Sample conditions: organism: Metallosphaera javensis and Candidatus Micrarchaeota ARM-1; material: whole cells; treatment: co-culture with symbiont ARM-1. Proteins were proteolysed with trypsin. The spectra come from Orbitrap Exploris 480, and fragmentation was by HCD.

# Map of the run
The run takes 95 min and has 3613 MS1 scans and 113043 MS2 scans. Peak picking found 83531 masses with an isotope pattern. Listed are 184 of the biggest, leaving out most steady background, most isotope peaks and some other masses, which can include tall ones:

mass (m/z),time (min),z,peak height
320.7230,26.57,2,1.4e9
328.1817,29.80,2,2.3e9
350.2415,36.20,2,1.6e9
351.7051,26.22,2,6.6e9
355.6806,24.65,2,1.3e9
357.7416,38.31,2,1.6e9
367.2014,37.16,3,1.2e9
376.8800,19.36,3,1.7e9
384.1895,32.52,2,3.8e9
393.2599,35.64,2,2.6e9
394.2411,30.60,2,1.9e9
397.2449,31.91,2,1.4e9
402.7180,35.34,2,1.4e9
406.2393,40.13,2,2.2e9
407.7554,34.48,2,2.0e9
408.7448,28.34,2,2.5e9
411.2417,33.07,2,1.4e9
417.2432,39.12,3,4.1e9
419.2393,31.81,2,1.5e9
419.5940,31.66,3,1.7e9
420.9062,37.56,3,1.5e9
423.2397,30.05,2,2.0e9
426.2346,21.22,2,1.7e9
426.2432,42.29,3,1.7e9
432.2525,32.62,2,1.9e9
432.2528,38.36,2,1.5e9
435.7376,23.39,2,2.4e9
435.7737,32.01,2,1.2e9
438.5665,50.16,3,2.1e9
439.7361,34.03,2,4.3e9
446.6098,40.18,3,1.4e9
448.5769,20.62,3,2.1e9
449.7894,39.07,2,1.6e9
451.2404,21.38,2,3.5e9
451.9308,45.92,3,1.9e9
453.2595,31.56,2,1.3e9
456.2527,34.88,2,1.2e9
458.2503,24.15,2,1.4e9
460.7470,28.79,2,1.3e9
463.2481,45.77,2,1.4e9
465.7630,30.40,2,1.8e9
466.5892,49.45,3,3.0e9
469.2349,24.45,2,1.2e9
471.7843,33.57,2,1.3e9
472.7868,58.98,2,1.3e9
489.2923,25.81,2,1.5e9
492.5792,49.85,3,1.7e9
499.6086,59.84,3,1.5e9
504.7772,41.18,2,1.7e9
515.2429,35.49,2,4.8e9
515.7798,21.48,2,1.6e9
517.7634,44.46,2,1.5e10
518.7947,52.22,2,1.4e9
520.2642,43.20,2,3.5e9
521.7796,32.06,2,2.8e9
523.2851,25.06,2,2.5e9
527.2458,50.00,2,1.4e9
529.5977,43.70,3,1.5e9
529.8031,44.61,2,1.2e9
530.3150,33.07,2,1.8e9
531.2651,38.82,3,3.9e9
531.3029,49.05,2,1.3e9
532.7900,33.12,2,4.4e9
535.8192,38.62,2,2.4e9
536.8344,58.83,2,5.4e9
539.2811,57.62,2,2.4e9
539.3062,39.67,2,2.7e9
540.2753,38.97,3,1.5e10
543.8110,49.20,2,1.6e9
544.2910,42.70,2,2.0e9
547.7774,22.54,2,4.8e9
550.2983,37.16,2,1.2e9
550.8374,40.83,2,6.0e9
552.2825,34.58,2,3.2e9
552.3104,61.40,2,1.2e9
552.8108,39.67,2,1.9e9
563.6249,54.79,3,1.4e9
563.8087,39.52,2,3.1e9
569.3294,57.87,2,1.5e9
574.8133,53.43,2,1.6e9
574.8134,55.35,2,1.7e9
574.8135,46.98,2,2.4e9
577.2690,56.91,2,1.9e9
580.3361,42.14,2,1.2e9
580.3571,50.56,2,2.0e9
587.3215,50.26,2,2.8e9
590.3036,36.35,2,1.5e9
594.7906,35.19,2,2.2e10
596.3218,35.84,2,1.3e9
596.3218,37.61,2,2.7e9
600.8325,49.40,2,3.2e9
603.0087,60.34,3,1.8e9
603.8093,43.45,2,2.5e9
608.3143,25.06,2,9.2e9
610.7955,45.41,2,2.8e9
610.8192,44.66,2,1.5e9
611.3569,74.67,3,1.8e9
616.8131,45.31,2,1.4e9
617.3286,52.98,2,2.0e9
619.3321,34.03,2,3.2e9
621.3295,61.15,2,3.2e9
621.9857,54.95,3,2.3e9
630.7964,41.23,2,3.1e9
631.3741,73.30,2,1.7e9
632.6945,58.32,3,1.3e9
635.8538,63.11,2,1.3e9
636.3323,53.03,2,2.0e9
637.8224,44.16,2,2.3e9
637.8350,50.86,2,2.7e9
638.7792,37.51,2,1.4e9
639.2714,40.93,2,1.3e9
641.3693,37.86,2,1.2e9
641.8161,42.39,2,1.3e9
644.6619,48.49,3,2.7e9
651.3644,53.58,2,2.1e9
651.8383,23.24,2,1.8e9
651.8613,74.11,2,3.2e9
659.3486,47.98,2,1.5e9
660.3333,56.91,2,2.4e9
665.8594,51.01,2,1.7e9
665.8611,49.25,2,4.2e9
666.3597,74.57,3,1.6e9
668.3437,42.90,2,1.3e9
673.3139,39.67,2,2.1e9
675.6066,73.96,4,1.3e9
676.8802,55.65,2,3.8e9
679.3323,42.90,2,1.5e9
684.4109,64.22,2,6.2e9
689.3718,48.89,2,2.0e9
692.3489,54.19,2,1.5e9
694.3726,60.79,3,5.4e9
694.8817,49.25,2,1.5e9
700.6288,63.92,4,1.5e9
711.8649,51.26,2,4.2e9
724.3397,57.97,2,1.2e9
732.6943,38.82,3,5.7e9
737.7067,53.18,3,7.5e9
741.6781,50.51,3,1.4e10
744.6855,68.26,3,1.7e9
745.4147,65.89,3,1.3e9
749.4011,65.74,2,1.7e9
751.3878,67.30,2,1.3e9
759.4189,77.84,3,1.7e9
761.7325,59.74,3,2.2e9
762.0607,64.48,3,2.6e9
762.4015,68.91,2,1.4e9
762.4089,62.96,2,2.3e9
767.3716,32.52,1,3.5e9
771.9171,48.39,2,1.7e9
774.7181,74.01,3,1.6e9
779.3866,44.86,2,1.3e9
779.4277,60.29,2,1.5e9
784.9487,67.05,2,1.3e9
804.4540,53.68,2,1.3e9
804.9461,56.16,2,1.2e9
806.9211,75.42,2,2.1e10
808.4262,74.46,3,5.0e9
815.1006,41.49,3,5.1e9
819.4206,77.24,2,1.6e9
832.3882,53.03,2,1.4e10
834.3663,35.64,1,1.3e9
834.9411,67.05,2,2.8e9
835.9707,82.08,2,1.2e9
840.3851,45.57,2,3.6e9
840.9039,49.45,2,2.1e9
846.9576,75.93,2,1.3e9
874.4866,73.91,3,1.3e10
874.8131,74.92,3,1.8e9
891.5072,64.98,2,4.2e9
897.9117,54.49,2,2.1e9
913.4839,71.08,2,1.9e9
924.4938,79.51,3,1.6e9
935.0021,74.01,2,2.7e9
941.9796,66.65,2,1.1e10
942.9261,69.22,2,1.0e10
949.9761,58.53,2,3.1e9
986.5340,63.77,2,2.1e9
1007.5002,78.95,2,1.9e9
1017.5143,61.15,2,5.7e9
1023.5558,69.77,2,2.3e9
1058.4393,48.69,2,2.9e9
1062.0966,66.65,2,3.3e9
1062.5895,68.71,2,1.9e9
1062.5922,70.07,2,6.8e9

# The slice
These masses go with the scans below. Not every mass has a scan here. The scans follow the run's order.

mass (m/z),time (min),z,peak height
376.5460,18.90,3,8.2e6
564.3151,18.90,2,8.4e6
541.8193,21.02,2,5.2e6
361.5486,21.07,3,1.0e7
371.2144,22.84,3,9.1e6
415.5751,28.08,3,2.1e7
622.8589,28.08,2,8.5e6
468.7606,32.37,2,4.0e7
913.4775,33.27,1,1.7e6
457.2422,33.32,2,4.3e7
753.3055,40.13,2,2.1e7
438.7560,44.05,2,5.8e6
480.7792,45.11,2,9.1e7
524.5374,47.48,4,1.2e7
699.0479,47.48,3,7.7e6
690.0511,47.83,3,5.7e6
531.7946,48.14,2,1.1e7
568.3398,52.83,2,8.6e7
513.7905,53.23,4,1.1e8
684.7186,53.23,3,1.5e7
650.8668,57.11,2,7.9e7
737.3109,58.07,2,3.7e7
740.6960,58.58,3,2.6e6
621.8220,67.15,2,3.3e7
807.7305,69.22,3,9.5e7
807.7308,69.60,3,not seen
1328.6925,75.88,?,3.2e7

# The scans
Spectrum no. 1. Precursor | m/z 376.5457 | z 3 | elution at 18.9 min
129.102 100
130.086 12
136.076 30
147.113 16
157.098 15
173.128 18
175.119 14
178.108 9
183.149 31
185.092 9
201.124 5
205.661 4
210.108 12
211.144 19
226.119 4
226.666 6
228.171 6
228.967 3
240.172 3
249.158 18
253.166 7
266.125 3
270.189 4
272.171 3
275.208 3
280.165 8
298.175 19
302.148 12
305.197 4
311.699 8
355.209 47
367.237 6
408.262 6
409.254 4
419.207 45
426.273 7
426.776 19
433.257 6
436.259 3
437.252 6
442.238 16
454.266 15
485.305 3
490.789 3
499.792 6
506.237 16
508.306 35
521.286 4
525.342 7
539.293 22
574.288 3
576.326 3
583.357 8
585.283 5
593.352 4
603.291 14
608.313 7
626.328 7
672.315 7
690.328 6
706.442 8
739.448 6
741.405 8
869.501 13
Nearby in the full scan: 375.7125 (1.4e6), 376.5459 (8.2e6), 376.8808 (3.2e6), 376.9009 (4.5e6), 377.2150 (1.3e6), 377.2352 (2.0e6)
Peaks accounted for: 175.119 -> y1; 419.207 -> y3; 210.108 -> y3²⁺; 506.237 -> y4; 603.291 -> y5; 302.148 -> y5²⁺; 690.328 -> y6; 228.171 -> b2; 525.342 -> b5; 311.699 -> b6²⁺; 355.209 -> b7²⁺; 178.108 -> y3-CH4SO²⁺; 442.238 -> y4-CH4SO; 539.293 -> y5-CH4SO; 585.283 -> y5-H2O; 626.328 -> y6-CH4SO; 672.315 -> y6-H2O; 211.144 -> b2-NH3; 508.306 -> b5-NH3; 280.165 -> PLS-H2O internal; 298.175 -> PLS internal; 426.273 -> KPLS internal
Suggested sequence: VKPLSPSPM(+15.99)R
Chance of being right: 98%

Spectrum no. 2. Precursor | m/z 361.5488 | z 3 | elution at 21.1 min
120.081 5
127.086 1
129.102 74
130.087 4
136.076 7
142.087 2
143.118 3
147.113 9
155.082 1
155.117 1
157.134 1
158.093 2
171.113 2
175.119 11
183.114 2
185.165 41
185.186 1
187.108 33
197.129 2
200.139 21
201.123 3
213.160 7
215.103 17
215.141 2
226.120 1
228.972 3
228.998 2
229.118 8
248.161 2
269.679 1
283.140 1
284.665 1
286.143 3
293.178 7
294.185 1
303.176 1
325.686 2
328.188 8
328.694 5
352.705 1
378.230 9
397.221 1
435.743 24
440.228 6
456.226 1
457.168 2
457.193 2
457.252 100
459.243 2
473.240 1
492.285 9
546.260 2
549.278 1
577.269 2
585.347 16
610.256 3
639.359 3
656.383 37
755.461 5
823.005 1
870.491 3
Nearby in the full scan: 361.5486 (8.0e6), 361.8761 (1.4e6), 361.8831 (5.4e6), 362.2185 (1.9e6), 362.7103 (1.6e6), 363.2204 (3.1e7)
Peaks accounted for: 175.119 -> y1; 303.176 -> y2; 457.252 -> y4; 585.347 -> y5; 293.178 -> y5²⁺; 656.383 -> y6; 328.694 -> y6²⁺; 378.230 -> y7²⁺; 435.743 -> y8²⁺; 492.285 -> y9²⁺; 213.160 -> b2; 328.188 -> b3; 158.093 -> y1-NH3; 440.228 -> y4-NH3; 284.665 -> y5-NH3²⁺; 639.359 -> y6-NH3; 185.165 -> a2; 127.086 -> PG-CO internal; 143.118 -> VA-CO internal; 155.082 -> PG internal; 171.113 -> VA internal; 187.108 -> DV-CO internal; 200.139 -> AK internal; 201.123 -> LD-CO internal; 215.103 -> DV internal; 229.118 -> LD internal; 283.140 -> PGQ internal
Suggested sequence: VLDVAKPGQR
Chance of being right: 99%

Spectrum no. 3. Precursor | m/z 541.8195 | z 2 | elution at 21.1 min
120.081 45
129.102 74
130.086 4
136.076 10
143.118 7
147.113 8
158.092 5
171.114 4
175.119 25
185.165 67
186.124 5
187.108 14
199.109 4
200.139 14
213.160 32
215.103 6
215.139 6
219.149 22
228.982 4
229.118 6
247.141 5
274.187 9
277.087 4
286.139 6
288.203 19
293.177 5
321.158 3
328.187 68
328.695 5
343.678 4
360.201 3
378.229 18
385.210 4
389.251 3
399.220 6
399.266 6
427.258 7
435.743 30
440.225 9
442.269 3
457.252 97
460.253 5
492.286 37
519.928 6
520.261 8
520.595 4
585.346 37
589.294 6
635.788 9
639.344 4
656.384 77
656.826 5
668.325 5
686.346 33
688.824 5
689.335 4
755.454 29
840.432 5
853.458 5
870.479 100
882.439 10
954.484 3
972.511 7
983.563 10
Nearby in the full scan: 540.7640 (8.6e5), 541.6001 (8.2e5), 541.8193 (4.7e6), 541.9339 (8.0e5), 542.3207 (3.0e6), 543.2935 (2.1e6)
Same neutral mass as scan 2, at another charge and at about the same time. Recurring here: scan 2's y4, y5, y5²⁺, y6, y6²⁺, y7²⁺, y8²⁺ and y9²⁺.
Peaks accounted for: 175.119 -> y1; 360.201 -> y3; 457.252 -> y4; 585.346 -> y5; 293.177 -> y5²⁺; 656.384 -> y6; 328.695 -> y6²⁺; 755.454 -> y7; 378.229 -> y7²⁺; 870.479 -> y8; 435.743 -> y8²⁺; 983.563 -> y9; 492.286 -> y9²⁺; 213.160 -> b2; 328.187 -> b3; 427.258 -> b4; 158.092 -> y1-NH3; 440.225 -> y4-NH3; 853.458 -> y8-NH3; 185.165 -> a2; 143.118 -> VA-CO internal; 171.114 -> VA internal; 187.108 -> DV-CO internal; 200.139 -> AK internal; 215.103 -> DV internal; 229.118 -> LD internal; 286.139 -> DVA internal
Suggested sequence: VLDVAKPGQR
Chance of being right: 99%

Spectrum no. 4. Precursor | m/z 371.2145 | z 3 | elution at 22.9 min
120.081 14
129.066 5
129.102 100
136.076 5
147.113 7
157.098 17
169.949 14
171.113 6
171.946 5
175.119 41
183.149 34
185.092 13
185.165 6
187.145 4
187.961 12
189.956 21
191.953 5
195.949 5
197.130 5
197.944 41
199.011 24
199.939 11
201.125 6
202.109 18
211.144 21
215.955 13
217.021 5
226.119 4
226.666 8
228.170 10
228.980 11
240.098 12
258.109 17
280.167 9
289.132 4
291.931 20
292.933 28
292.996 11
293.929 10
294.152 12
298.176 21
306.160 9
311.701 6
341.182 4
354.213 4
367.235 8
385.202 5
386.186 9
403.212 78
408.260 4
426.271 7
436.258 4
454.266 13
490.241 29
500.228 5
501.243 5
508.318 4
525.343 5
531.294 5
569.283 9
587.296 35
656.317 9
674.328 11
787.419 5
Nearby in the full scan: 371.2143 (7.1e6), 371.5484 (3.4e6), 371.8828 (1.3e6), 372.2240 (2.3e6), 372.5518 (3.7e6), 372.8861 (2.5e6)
Against scan 1, this peptide measures about 15.99 Da lighter. The peaks in common include scan 1's b2, b5, b6²⁺ and y1. Moved by the same mass, divided by the ion's charge: that scan's y3 to 403.212, y3²⁺ to 202.109, y4 to 490.241, y5 to 587.296, y5²⁺ to 294.152.
Peaks accounted for: 175.119 -> y1; 306.160 -> y2; 403.212 -> y3; 202.109 -> y3²⁺; 490.241 -> y4; 587.296 -> y5; 294.152 -> y5²⁺; 674.328 -> y6; 787.419 -> y7; 228.170 -> b2; 525.343 -> b5; 311.701 -> b6²⁺; 289.132 -> y2-NH3; 386.186 -> y3-NH3; 569.283 -> y5-H2O; 656.317 -> y6-H2O; 385.202 -> y7-H2O²⁺; 211.144 -> b2-NH3; 508.318 -> b5-NH3; 280.167 -> PLS-H2O internal; 298.176 -> PLS internal; 426.271 -> KPLS internal
Suggested sequence: VKPLSPSPMR
Chance of being right: 98%

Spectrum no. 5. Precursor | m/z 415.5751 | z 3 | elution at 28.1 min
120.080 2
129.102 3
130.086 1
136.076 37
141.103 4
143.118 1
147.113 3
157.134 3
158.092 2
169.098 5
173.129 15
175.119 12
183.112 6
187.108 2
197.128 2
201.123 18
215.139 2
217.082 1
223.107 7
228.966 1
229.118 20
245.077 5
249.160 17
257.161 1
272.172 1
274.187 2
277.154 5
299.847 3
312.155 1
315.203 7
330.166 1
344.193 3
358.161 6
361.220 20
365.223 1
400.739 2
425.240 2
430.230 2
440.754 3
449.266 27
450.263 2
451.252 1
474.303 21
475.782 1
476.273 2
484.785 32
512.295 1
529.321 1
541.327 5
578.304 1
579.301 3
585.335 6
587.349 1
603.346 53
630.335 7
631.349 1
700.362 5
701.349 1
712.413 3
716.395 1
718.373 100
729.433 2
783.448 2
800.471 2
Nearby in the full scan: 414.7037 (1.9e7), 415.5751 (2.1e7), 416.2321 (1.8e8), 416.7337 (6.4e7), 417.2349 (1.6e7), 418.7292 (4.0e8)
Peaks accounted for: 175.119 -> y1; 272.172 -> y2; 529.321 -> y4; 729.433 -> y6; 365.223 -> y6²⁺; 800.471 -> y7; 400.739 -> y7²⁺; 449.266 -> y8²⁺; 299.847 -> y8³⁺; 484.785 -> y9²⁺; 541.327 -> y10²⁺; 361.220 -> y10³⁺; 277.154 -> b2; 716.395 -> b7; 158.092 -> y1-NH3; 512.295 -> y4-NH3; 712.413 -> y6-NH3; 783.448 -> y7-NH3; 440.754 -> y8-NH3²⁺; 475.782 -> y9-H2O²⁺; 476.273 -> y9-NH3²⁺; 249.160 -> a2; 136.076 -> Imm-Y
Suggested sequence: YLAPASITRPR
Chance of being right: 99%

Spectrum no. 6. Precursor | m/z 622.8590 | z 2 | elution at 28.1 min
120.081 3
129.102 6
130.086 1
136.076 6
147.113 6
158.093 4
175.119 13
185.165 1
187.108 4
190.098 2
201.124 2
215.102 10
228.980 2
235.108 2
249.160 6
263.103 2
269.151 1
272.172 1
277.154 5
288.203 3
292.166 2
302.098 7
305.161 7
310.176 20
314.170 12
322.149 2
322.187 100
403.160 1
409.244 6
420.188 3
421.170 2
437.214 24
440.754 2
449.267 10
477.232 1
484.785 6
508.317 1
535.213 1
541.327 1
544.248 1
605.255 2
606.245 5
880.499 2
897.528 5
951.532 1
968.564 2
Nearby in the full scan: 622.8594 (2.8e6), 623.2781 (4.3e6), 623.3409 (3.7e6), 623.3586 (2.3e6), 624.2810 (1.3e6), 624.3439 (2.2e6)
Same neutral mass as scan 5, in a different charge state and at about the same time. Recurring here: scan 5's b2, y1, y2, y8²⁺, y9²⁺ and y10²⁺.
Peaks accounted for: 175.119 -> y1; 272.172 -> y2; 897.528 -> y8; 449.267 -> y8²⁺; 968.564 -> y9; 484.785 -> y9²⁺; 541.327 -> y10²⁺; 277.154 -> b2; 158.093 -> y1-NH3; 880.499 -> y8-NH3; 440.754 -> y8-NH3²⁺; 951.532 -> y9-NH3; 249.160 -> a2; 136.076 -> Imm-Y
Suggested sequence: YLAPASITRPR
Chance of being right: 99%

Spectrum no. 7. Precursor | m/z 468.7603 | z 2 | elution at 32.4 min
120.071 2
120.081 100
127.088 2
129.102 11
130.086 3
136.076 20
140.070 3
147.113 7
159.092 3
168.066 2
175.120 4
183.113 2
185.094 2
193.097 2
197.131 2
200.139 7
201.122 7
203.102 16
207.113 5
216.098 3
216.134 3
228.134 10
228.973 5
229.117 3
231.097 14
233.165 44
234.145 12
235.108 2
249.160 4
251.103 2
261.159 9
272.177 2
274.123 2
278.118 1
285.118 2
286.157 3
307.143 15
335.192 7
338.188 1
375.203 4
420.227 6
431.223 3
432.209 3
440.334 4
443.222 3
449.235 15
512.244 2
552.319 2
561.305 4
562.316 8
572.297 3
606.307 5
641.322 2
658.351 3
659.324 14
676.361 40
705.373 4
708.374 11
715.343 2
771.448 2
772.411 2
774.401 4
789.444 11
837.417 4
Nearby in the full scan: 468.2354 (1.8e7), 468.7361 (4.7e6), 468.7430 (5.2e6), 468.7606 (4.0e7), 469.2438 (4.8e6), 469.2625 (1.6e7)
Peaks accounted for: 147.113 -> y1; 234.145 -> y2; 335.192 -> y3; 449.235 -> y4; 562.316 -> y5; 676.361 -> y6; 789.444 -> y7; 261.159 -> b2; 375.203 -> b3; 129.102 -> y1-H2O; 130.086 -> y1-NH3; 216.134 -> y2-H2O; 431.223 -> y4-H2O; 432.209 -> y4-NH3; 658.351 -> y6-H2O; 233.165 -> a2; 200.139 -> LN-CO internal; 216.098 -> NT internal; 228.134 -> LN internal; 443.222 -> NINT internal; 120.081 -> Imm-F
Suggested sequence: FLNINTSK
Chance of being right: 99%

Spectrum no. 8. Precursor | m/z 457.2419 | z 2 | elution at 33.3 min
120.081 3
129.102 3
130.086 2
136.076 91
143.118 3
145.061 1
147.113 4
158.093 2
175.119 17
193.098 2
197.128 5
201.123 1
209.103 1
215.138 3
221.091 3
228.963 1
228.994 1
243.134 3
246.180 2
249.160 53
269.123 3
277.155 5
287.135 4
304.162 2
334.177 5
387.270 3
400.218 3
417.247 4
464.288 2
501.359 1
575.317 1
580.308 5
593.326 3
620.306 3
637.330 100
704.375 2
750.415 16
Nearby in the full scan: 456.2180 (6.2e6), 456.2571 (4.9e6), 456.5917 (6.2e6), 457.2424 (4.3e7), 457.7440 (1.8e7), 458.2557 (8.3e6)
Peaks accounted for: 175.119 -> y1; 304.162 -> y2; 417.247 -> y3; 580.308 -> y4; 637.330 -> y5; 750.415 -> y6; 277.155 -> b2; 334.177 -> b3; 158.093 -> y1-NH3; 287.135 -> y2-NH3; 400.218 -> y3-NH3; 620.306 -> y5-NH3; 249.160 -> a2; 193.098 -> GY-CO internal; 215.138 -> LE-CO internal; 221.091 -> GY internal; 243.134 -> LE internal; 136.076 -> Imm-Y
Suggested sequence: YIGYLER
Chance of being right: 99%

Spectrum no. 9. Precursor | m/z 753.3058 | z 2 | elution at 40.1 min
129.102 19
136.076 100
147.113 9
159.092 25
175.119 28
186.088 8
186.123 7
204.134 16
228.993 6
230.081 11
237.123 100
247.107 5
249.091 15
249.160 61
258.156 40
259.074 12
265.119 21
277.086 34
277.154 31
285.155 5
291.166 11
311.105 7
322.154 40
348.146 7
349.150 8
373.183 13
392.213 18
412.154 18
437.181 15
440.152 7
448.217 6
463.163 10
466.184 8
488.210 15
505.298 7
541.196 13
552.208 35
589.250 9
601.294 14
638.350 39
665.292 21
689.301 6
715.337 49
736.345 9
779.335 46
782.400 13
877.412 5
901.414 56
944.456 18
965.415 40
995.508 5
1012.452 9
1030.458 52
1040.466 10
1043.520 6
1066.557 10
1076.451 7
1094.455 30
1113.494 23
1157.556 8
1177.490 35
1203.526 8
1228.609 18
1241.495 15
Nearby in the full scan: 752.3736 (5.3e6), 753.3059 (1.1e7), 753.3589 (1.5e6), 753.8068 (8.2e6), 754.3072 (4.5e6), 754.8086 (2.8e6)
Peaks accounted for: 175.119 -> y1; 322.154 -> y2; 437.181 -> y3; 552.208 -> y4; 665.292 -> y5; 779.335 -> y6; 965.415 -> y7; 1094.455 -> y8; 1241.495 -> y9; 265.119 -> b2; 412.154 -> b3; 541.196 -> b4; 258.156 -> y2-CH4SO; 373.183 -> y3-CH4SO; 488.210 -> y4-CH4SO; 601.294 -> y5-CH4SO; 715.337 -> y6-CH4SO; 901.414 -> y7-CH4SO; 1030.458 -> y8-CH4SO; 1076.451 -> y8-H2O; 1177.490 -> y9-CH4SO; 247.107 -> b2-H2O; 237.123 -> a2; 249.091 -> M(+15.99)E-CO internal; 259.074 -> M(+15.99)E-H2O internal; 277.086 -> M(+15.99)E internal; 311.105 -> YM(+15.99) internal; 463.163 -> M(+15.99)EW internal; 136.076 -> Imm-Y; 159.092 -> Imm-W
Suggested sequence: TYM(+15.99)EWNIDDM(+15.99)R
Chance of being right: 99%

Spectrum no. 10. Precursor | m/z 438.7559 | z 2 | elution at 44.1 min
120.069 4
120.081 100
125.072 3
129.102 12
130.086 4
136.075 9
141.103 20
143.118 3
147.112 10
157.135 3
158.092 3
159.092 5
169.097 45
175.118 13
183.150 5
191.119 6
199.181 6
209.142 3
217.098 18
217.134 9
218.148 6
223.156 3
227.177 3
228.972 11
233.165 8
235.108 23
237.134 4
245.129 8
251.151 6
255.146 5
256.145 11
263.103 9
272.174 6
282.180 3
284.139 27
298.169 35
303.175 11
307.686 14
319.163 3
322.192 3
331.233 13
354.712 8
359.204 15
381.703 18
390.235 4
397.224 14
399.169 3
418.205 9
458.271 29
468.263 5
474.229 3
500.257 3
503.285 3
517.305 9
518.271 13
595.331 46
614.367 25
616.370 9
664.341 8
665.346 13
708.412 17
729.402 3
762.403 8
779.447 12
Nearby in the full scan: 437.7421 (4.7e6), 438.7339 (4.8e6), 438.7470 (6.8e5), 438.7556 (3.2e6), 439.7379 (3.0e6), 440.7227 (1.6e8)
Peaks accounted for: 175.118 -> y1; 272.174 -> y2; 359.204 -> y3; 458.271 -> y4; 595.331 -> y5; 298.169 -> y5²⁺; 708.412 -> y6; 354.712 -> y6²⁺; 779.447 -> y7; 390.235 -> y7²⁺; 169.097 -> b2; 282.180 -> b3; 303.175 -> b6²⁺; 158.092 -> y1-NH3; 255.146 -> y2-NH3; 141.103 -> a2
Suggested sequence: PAIHVSPR
Chance of being right: 99%

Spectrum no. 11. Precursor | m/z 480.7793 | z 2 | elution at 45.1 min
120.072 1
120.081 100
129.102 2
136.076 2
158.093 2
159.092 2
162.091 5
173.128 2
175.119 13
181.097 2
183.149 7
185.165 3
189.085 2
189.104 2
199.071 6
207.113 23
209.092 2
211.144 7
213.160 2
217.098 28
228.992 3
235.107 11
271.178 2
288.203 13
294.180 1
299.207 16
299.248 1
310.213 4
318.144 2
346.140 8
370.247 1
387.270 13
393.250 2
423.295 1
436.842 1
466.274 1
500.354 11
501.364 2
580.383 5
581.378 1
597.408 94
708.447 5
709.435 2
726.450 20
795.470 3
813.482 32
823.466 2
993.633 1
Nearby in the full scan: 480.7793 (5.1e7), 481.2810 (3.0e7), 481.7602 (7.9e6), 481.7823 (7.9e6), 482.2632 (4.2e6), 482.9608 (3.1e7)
Peaks accounted for: 175.119 -> y1; 288.203 -> y2; 387.270 -> y3; 500.354 -> y4; 597.408 -> y5; 299.207 -> y5²⁺; 726.450 -> y6; 813.482 -> y7; 235.107 -> b2; 158.093 -> y1-NH3; 271.178 -> y2-NH3; 370.247 -> y3-NH3; 580.383 -> y5-NH3; 795.470 -> y7-H2O; 217.098 -> b2-H2O; 346.140 -> b3-H2O; 207.113 -> a2; 183.149 -> PL-CO internal; 185.165 -> LV-CO internal; 211.144 -> PL internal; 213.160 -> LV internal; 310.213 -> PLV internal; 423.295 -> PLVL internal; 120.081 -> Imm-F
Suggested sequence: FSEPLVLR
Chance of being right: 99%

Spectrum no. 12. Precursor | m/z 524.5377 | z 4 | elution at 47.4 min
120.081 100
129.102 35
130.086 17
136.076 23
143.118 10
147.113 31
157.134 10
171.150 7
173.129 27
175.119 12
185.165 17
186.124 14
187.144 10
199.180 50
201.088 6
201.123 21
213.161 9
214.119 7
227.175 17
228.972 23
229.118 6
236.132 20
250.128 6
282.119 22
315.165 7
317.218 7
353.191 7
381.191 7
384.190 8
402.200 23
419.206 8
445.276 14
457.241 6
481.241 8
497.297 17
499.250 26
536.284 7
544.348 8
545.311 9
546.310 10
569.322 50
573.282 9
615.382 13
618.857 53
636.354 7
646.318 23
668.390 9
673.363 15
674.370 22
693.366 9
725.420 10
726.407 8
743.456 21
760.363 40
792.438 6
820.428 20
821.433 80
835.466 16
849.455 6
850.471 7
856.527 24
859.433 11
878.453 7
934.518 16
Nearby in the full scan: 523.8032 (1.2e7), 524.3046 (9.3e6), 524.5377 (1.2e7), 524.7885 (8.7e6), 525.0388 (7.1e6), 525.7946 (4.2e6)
Peaks accounted for: 147.113 -> y1; 317.218 -> y3; 445.276 -> y5; 544.348 -> y6; 615.382 -> y7; 856.527 -> y9; 497.297 -> y10²⁺; 569.322 -> y12²⁺; 618.857 -> y13²⁺; 668.390 -> y14²⁺; 725.420 -> y15²⁺; 186.124 -> b2; 315.165 -> b3; 402.200 -> b4; 499.250 -> b5; 250.128 -> b5²⁺; 646.318 -> b6; 760.363 -> b7; 859.433 -> b8; 129.102 -> y1-H2O; 130.086 -> y1-NH3; 726.407 -> y8-NH3; 384.190 -> b4-H2O; 481.241 -> b5-H2O; 214.119 -> NV internal; 282.119 -> SGH internal; 381.191 -> VSGH internal; 120.081 -> Imm-F
Suggested sequence: KGESPFNVVSGHLQAVGAGIK
Chance of being right: 99%

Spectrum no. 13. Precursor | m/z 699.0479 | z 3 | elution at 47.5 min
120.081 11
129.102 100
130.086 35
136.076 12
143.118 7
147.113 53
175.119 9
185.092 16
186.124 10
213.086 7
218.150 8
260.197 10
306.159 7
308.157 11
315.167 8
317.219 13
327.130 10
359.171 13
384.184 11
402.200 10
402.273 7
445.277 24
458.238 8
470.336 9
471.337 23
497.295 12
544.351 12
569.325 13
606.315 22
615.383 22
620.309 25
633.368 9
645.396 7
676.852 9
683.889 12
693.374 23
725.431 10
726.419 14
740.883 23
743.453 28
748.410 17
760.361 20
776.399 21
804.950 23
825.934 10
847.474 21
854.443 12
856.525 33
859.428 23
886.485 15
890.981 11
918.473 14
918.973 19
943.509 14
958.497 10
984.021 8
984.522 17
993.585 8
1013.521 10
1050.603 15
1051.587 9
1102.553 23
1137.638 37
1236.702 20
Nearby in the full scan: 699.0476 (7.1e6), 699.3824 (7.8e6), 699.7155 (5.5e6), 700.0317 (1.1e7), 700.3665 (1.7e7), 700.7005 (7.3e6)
The same neutral mass as scan 12, in a different charge state and at about the same time. The peaks in common include scan 12's b8, y1, y3, y5, y7, y9, y10²⁺ and y12²⁺.
Peaks accounted for: 147.113 -> y1; 260.197 -> y2; 317.219 -> y3; 445.277 -> y5; 615.383 -> y7; 856.525 -> y9; 993.585 -> y10; 497.295 -> y10²⁺; 1050.603 -> y11; 1137.638 -> y12; 569.325 -> y12²⁺; 1236.702 -> y13; 847.474 -> y17²⁺; 890.981 -> y18²⁺; 984.021 -> y20²⁺; 186.124 -> b2; 315.167 -> b3; 402.200 -> b4; 760.361 -> b7; 859.428 -> b8; 958.497 -> b9; 1102.553 -> b11; 620.309 -> b12²⁺; 676.852 -> b13²⁺; 740.883 -> b14²⁺; 776.399 -> b15²⁺; 825.934 -> b16²⁺; 854.443 -> b17²⁺; 918.473 -> b19²⁺; 129.102 -> y1-H2O; 130.086 -> y1-NH3; 726.419 -> y8-NH3; 384.184 -> b4-H2O; 693.374 -> parent-NH3³⁺; 185.092 -> SP internal; 359.171 -> PFN internal; 458.238 -> PFNV internal; 120.081 -> Imm-F; 918.973 -> b19²⁺+i; 984.522 -> y20²⁺+i
Suggested sequence: KGESPFNVVSGHLQAVGAGIK
Chance of being right: 99%

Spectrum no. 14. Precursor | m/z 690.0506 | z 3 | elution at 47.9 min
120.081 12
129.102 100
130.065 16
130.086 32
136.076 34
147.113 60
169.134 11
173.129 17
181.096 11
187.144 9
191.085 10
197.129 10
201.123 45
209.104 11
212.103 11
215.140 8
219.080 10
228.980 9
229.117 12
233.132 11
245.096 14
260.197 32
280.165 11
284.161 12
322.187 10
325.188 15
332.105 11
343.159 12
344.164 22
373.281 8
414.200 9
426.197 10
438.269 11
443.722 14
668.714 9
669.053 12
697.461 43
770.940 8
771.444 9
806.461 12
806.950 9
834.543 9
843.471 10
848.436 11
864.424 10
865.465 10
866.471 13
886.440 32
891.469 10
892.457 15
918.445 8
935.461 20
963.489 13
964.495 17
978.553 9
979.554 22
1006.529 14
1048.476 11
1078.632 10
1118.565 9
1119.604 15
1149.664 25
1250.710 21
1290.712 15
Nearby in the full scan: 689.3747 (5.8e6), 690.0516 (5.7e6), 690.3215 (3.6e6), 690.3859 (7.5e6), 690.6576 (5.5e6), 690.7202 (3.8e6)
Peaks accounted for: 147.113 -> y1; 260.197 -> y2; 373.281 -> y3; 187.144 -> y3²⁺; 697.461 -> y6; 1290.712 -> y12; 770.940 -> y14²⁺; 245.096 -> b2; 344.164 -> b3; 848.436 -> b16²⁺; 129.102 -> y1-H2O; 130.086 -> y1-NH3; 181.096 -> b2-CH4SO; 280.165 -> b3-CH4SO; 668.714 -> parent-CH4SO³⁺; 322.187 -> IAH internal; 325.188 -> PNI internal; 343.159 -> IGDG internal; 438.269 -> PNIL internal; 669.053 -> parent-CH4SO³⁺+i; 771.444 -> y14²⁺+i
Suggested sequence: M(+15.99)PVIAHIGDGNLHPNILLK
Chance of being right: 99%

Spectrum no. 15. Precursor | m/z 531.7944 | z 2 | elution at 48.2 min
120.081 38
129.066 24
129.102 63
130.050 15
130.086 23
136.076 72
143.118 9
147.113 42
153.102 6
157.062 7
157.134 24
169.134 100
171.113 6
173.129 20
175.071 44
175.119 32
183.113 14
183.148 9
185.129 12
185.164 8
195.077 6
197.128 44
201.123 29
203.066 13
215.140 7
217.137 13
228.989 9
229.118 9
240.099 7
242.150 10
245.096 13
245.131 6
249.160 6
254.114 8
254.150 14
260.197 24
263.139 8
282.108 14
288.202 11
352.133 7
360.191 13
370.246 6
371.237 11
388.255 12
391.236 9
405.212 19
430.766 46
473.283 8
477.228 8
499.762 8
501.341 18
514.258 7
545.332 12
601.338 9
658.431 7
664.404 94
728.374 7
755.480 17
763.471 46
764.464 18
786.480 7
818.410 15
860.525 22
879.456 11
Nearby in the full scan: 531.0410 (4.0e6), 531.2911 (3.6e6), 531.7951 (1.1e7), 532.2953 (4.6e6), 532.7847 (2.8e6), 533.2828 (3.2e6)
Peaks accounted for: 147.113 -> y1; 260.197 -> y2; 388.255 -> y3; 501.341 -> y4; 664.404 -> y5; 763.471 -> y6; 860.525 -> y7; 430.766 -> y7²⁺; 203.066 -> b2; 129.102 -> y1-H2O; 130.086 -> y1-NH3; 370.246 -> y3-H2O; 282.108 -> b3-H2O; 175.071 -> a2; 360.191 -> PVY internal; 405.212 -> YLQ internal; 601.338 -> PVYLQ internal; 136.076 -> Imm-Y
Suggested sequence: DSPVYLQLK
Chance of being right: 99%

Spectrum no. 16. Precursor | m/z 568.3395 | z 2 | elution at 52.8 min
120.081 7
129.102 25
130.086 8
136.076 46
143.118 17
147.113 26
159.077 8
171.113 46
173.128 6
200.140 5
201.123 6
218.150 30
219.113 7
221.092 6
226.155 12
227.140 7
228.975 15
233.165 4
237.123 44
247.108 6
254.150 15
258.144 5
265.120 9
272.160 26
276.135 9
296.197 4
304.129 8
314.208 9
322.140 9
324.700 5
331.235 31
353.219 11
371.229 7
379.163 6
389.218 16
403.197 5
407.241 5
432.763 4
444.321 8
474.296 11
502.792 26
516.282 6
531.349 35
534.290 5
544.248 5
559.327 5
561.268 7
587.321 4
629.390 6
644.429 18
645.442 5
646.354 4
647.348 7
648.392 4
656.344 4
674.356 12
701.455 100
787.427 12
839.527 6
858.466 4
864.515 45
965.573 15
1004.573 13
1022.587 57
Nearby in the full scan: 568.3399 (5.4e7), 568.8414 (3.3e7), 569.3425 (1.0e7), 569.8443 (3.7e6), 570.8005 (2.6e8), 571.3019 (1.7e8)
Peaks accounted for: 147.113 -> y1; 218.150 -> y2; 331.235 -> y3; 444.321 -> y4; 531.349 -> y5; 644.429 -> y6; 701.455 -> y7; 864.515 -> y8; 432.763 -> y8²⁺; 965.573 -> y9; 1022.587 -> y10; 171.113 -> b2; 272.160 -> b3; 129.102 -> y1-H2O; 130.086 -> y1-NH3; 200.140 -> y2-H2O; 201.123 -> y2-NH3; 314.208 -> y3-NH3; 1004.573 -> y10-H2O; 502.792 -> y10-H2O²⁺; 254.150 -> b3-H2O; 587.321 -> b6-H2O; 674.356 -> b7-H2O; 787.427 -> b8-H2O; 143.118 -> a2; 159.077 -> GT internal; 221.092 -> YG internal; 237.123 -> TY-CO internal; 247.108 -> TY-H2O internal; 258.144 -> GIS internal; 265.120 -> TY internal; 304.129 -> GTY-H2O internal; 322.140 -> GTY internal; 371.229 -> GISI internal; 379.163 -> GTYG internal; 136.076 -> Imm-Y
Suggested sequence: IGTYGISILAK
Chance of being right: 99%

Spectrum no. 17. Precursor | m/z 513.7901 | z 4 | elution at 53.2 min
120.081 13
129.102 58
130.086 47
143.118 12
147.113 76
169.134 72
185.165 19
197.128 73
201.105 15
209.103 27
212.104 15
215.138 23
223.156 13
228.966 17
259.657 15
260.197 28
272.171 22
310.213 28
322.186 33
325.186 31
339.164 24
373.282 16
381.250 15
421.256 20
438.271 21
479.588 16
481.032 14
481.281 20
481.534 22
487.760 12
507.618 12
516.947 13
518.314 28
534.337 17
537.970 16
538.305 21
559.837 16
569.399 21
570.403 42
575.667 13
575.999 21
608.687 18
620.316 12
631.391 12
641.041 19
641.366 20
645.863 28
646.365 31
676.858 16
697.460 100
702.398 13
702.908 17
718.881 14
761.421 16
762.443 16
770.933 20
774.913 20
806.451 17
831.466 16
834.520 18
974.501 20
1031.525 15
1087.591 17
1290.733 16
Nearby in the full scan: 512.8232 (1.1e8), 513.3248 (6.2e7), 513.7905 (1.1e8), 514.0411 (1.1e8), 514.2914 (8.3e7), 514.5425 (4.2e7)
Compared with scan 14, this peptide measures about 16.00 Da lighter. Shared peaks include scan 14's y1, y2, y3, y6 and y14²⁺.
Peaks accounted for: 147.113 -> y1; 260.197 -> y2; 373.282 -> y3; 697.460 -> y6; 834.520 -> y7; 559.837 -> y10²⁺; 645.863 -> y12²⁺; 702.398 -> y13²⁺; 770.933 -> y14²⁺; 806.451 -> y15²⁺; 537.970 -> y15³⁺; 575.667 -> y16³⁺; 608.687 -> y17³⁺; 641.041 -> y18³⁺; 481.032 -> y18⁴⁺; 762.443 -> b7; 129.102 -> y1-H2O; 130.086 -> y1-NH3; 201.105 -> a2; 310.213 -> PVI internal; 322.186 -> IAH internal; 325.186 -> PNI internal; 381.250 -> PVIA internal; 421.256 -> VIAH internal; 438.271 -> PNIL internal; 631.391 -> PVIAHI internal; 481.281 -> y18⁴⁺+i; 481.534 -> y18⁴⁺+2i; 538.305 -> y15³⁺+i; 575.999 -> y16³⁺+i; 646.365 -> y12²⁺+i
Suggested sequence: MPVIAHIGDGNLHPNILLK
Chance of being right: 99%

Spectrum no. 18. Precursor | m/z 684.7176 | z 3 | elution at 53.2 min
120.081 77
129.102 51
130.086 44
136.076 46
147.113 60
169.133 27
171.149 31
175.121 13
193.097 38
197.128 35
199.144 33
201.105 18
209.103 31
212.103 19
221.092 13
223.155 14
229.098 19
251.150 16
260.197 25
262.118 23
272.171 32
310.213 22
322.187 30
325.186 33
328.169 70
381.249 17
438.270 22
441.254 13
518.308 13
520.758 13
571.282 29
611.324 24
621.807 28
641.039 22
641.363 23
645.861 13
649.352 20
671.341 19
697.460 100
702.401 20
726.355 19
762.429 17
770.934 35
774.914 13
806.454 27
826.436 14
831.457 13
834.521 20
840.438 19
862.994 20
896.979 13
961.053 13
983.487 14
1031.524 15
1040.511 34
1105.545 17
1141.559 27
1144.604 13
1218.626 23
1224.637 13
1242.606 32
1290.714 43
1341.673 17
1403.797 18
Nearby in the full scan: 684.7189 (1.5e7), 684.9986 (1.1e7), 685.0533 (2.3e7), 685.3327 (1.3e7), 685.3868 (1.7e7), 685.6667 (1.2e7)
The same neutral mass as scan 17, at another charge and at about the same time. Recurring here: that scan's y2, y6, y7, y12²⁺, y13²⁺, y14²⁺, y15²⁺ and y18³⁺.
Peaks accounted for: 147.113 -> y1; 260.197 -> y2; 697.460 -> y6; 834.521 -> y7; 1290.714 -> y12; 645.861 -> y12²⁺; 1403.797 -> y13; 702.401 -> y13²⁺; 770.934 -> y14²⁺; 806.454 -> y15²⁺; 862.994 -> y16²⁺; 961.053 -> y18²⁺; 641.039 -> y18³⁺; 229.098 -> b2; 328.169 -> b3; 441.254 -> b4; 649.352 -> b6; 762.429 -> b7; 1105.545 -> b11; 1218.626 -> b12; 840.438 -> b16²⁺; 896.979 -> b17²⁺; 129.102 -> y1-H2O; 130.086 -> y1-NH3; 201.105 -> a2; 310.213 -> PVI internal; 322.187 -> IAH internal; 325.186 -> PNI internal; 381.249 -> PVIA internal; 438.270 -> PNIL internal; 518.308 -> PVIAH internal
Suggested sequence: MPVIAHIGDGNLHPNILLK
Chance of being right: 99%

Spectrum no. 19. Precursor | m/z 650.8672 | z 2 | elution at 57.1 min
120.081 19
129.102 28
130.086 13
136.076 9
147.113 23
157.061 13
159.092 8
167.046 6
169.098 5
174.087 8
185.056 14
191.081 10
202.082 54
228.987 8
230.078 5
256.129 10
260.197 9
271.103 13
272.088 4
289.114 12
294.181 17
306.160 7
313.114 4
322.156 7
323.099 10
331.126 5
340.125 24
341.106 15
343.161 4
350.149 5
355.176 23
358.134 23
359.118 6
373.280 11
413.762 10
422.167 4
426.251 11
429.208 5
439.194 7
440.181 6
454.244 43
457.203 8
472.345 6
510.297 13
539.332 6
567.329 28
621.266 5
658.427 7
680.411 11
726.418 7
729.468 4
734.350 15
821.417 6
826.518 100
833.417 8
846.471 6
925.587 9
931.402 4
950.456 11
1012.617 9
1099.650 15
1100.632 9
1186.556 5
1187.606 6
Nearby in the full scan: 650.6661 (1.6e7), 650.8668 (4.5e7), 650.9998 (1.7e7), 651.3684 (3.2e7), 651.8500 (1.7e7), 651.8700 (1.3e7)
Peaks accounted for: 147.113 -> y1; 260.197 -> y2; 373.280 -> y3; 472.345 -> y4; 658.427 -> y5; 729.468 -> y6; 826.518 -> y7; 413.762 -> y7²⁺; 925.587 -> y8; 1012.617 -> y9; 1099.650 -> y10; 202.082 -> b2; 289.114 -> b3; 129.102 -> y1-H2O; 130.086 -> y1-NH3; 185.056 -> b2-NH3; 271.103 -> b3-H2O; 272.088 -> b3-NH3; 358.134 -> b4-H2O; 359.118 -> b4-NH3; 457.203 -> b5-H2O; 174.087 -> a2; 169.098 -> PA internal; 355.176 -> PAW internal; 454.244 -> VPAW internal; 567.329 -> PAWVI internal; 680.411 -> PAWVIL internal; 159.092 -> Imm-W
Suggested sequence: SNSSVPAWVILK
Chance of being right: 99%

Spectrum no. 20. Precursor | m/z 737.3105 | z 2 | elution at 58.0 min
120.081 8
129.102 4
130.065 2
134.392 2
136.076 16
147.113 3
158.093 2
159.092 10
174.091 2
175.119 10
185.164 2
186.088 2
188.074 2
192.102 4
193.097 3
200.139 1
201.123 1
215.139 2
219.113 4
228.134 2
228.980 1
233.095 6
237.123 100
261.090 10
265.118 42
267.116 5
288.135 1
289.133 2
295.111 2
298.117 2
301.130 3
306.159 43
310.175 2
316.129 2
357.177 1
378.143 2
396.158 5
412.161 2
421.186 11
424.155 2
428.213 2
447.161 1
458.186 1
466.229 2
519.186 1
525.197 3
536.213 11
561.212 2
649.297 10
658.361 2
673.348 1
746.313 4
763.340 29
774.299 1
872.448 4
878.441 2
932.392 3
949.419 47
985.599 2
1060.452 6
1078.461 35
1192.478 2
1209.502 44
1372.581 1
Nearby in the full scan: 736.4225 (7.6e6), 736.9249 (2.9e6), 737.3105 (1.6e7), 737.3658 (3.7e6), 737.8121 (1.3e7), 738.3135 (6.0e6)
Relative to scan 9, this peptide measures about 31.99 Da lighter. Recurring here: scan 9's b2 and y1. Shifted by that mass: scan 9's y9 to 1209.502.
Peaks accounted for: 175.119 -> y1; 306.159 -> y2; 421.186 -> y3; 536.213 -> y4; 649.297 -> y5; 763.340 -> y6; 949.419 -> y7; 1078.461 -> y8; 1209.502 -> y9; 265.118 -> b2; 396.158 -> b3; 525.197 -> b4; 158.093 -> y1-NH3; 289.133 -> y2-NH3; 519.186 -> y4-NH3; 746.313 -> y6-NH3; 932.392 -> y7-NH3; 1060.452 -> y8-H2O; 1192.478 -> y9-NH3; 237.123 -> a2; 200.139 -> NI-CO internal; 228.134 -> NI internal; 233.095 -> ME-CO internal; 261.090 -> ME internal; 267.116 -> YM-CO internal; 288.135 -> EW-CO internal; 295.111 -> YM internal; 298.117 -> EW-H2O internal; 301.130 -> WN internal; 316.129 -> EW internal; 424.155 -> YME internal; 458.186 -> NIDD internal; 561.212 -> MEWN internal; 136.076 -> Imm-Y; 159.092 -> Imm-W
Suggested sequence: TYMEWNIDDMR
Chance of being right: 99%

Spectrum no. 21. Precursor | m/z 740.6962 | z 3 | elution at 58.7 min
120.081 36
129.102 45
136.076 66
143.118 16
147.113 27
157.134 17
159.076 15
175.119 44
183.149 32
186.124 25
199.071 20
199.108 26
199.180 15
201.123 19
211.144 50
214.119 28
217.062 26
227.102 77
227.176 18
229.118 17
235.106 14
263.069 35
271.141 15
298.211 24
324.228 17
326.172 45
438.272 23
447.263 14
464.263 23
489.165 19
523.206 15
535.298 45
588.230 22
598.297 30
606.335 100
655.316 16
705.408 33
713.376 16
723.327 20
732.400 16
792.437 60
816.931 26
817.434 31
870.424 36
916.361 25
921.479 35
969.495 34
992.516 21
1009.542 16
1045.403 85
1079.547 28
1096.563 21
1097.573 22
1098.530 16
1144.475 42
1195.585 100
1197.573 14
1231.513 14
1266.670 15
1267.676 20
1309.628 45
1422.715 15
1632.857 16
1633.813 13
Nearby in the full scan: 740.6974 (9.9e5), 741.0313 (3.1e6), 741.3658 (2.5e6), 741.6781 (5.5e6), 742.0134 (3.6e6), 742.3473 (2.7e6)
Peaks accounted for: no ion series assigned
Suggested sequence: unidentified

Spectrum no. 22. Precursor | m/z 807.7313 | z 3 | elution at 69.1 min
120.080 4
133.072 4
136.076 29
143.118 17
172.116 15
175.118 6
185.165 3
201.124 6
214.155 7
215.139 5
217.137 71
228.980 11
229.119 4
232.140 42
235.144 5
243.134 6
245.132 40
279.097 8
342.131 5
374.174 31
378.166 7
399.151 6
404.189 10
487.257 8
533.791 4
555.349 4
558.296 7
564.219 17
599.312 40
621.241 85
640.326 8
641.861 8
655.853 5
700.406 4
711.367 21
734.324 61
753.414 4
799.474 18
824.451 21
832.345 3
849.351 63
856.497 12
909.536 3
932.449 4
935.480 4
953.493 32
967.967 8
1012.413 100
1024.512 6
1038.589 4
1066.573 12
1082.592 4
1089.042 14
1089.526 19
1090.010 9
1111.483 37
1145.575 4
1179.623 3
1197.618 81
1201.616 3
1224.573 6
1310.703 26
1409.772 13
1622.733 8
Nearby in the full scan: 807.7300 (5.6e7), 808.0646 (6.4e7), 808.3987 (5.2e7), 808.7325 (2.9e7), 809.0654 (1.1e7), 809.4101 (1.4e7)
Peaks accounted for: no ion series assigned
Suggested sequence: unknown

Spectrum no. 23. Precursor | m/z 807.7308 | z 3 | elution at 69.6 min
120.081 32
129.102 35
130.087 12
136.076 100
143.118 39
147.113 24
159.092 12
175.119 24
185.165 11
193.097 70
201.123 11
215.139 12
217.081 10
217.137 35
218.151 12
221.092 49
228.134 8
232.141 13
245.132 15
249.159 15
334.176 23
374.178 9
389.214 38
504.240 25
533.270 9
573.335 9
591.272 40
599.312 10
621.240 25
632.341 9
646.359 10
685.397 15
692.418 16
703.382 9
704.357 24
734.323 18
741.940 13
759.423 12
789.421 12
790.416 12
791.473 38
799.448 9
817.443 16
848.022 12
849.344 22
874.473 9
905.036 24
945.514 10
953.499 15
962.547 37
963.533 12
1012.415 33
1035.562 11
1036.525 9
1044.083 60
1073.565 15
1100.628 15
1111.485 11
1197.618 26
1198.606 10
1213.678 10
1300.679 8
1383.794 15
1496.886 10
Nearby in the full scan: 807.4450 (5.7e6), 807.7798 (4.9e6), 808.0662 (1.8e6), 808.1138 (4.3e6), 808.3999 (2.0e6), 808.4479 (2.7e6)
Peaks accounted for: 175.119 -> y1; 232.141 -> y2; 621.240 -> y6; 734.323 -> y7; 849.344 -> y8; 1012.415 -> y9; 1111.485 -> y10; 245.132 -> b2; 374.178 -> b3; 1197.618 -> b11; 599.312 -> b11²⁺; 217.137 -> a2; 136.076 -> Imm-Y
Suggested sequence: MLEVAK(+14.02)VGPED(+14.02)IVYDLGC(+57.02)GDGR
Chance of being right: 20%
Also possible: MLEVAK(+14.02)VGPE(+14.02)DIVYDLGC(+57.02)GDGR - 10%; MLEVAKVGPE(+14.02)D(+14.02)IVYDLGC(+57.02)GDGR - 5%

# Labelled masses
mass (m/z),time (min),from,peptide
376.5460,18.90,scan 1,VKPLSPSPM(+15.99)R
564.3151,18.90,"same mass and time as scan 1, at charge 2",VKPLSPSPM(+15.99)R
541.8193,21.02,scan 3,VLDVAKPGQR
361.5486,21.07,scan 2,VLDVAKPGQR
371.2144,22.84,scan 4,VKPLSPSPMR
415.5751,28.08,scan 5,YLAPASITRPR
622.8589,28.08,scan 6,YLAPASITRPR
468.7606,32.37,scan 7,FLNINTSK
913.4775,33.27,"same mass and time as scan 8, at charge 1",YIGYLER
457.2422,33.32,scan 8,YIGYLER
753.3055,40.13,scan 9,TYM(+15.99)EWNIDDM(+15.99)R
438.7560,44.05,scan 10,PAIHVSPR
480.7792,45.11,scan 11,FSEPLVLR
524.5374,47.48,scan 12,KGESPFNVVSGHLQAVGAGIK
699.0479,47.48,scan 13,KGESPFNVVSGHLQAVGAGIK
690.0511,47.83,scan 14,M(+15.99)PVIAHIGDGNLHPNILLK
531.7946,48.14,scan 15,DSPVYLQLK
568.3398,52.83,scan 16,IGTYGISILAK
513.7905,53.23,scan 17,MPVIAHIGDGNLHPNILLK
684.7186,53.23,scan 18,MPVIAHIGDGNLHPNILLK
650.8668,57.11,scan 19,SNSSVPAWVILK
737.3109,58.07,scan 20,TYMEWNIDDMR
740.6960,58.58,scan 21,unknown
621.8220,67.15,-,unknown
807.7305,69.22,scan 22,unknown
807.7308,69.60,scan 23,MLEVAK(+14.02)VGPED(+14.02)IVYDLGC(+57.02)GDGR (only a guess)
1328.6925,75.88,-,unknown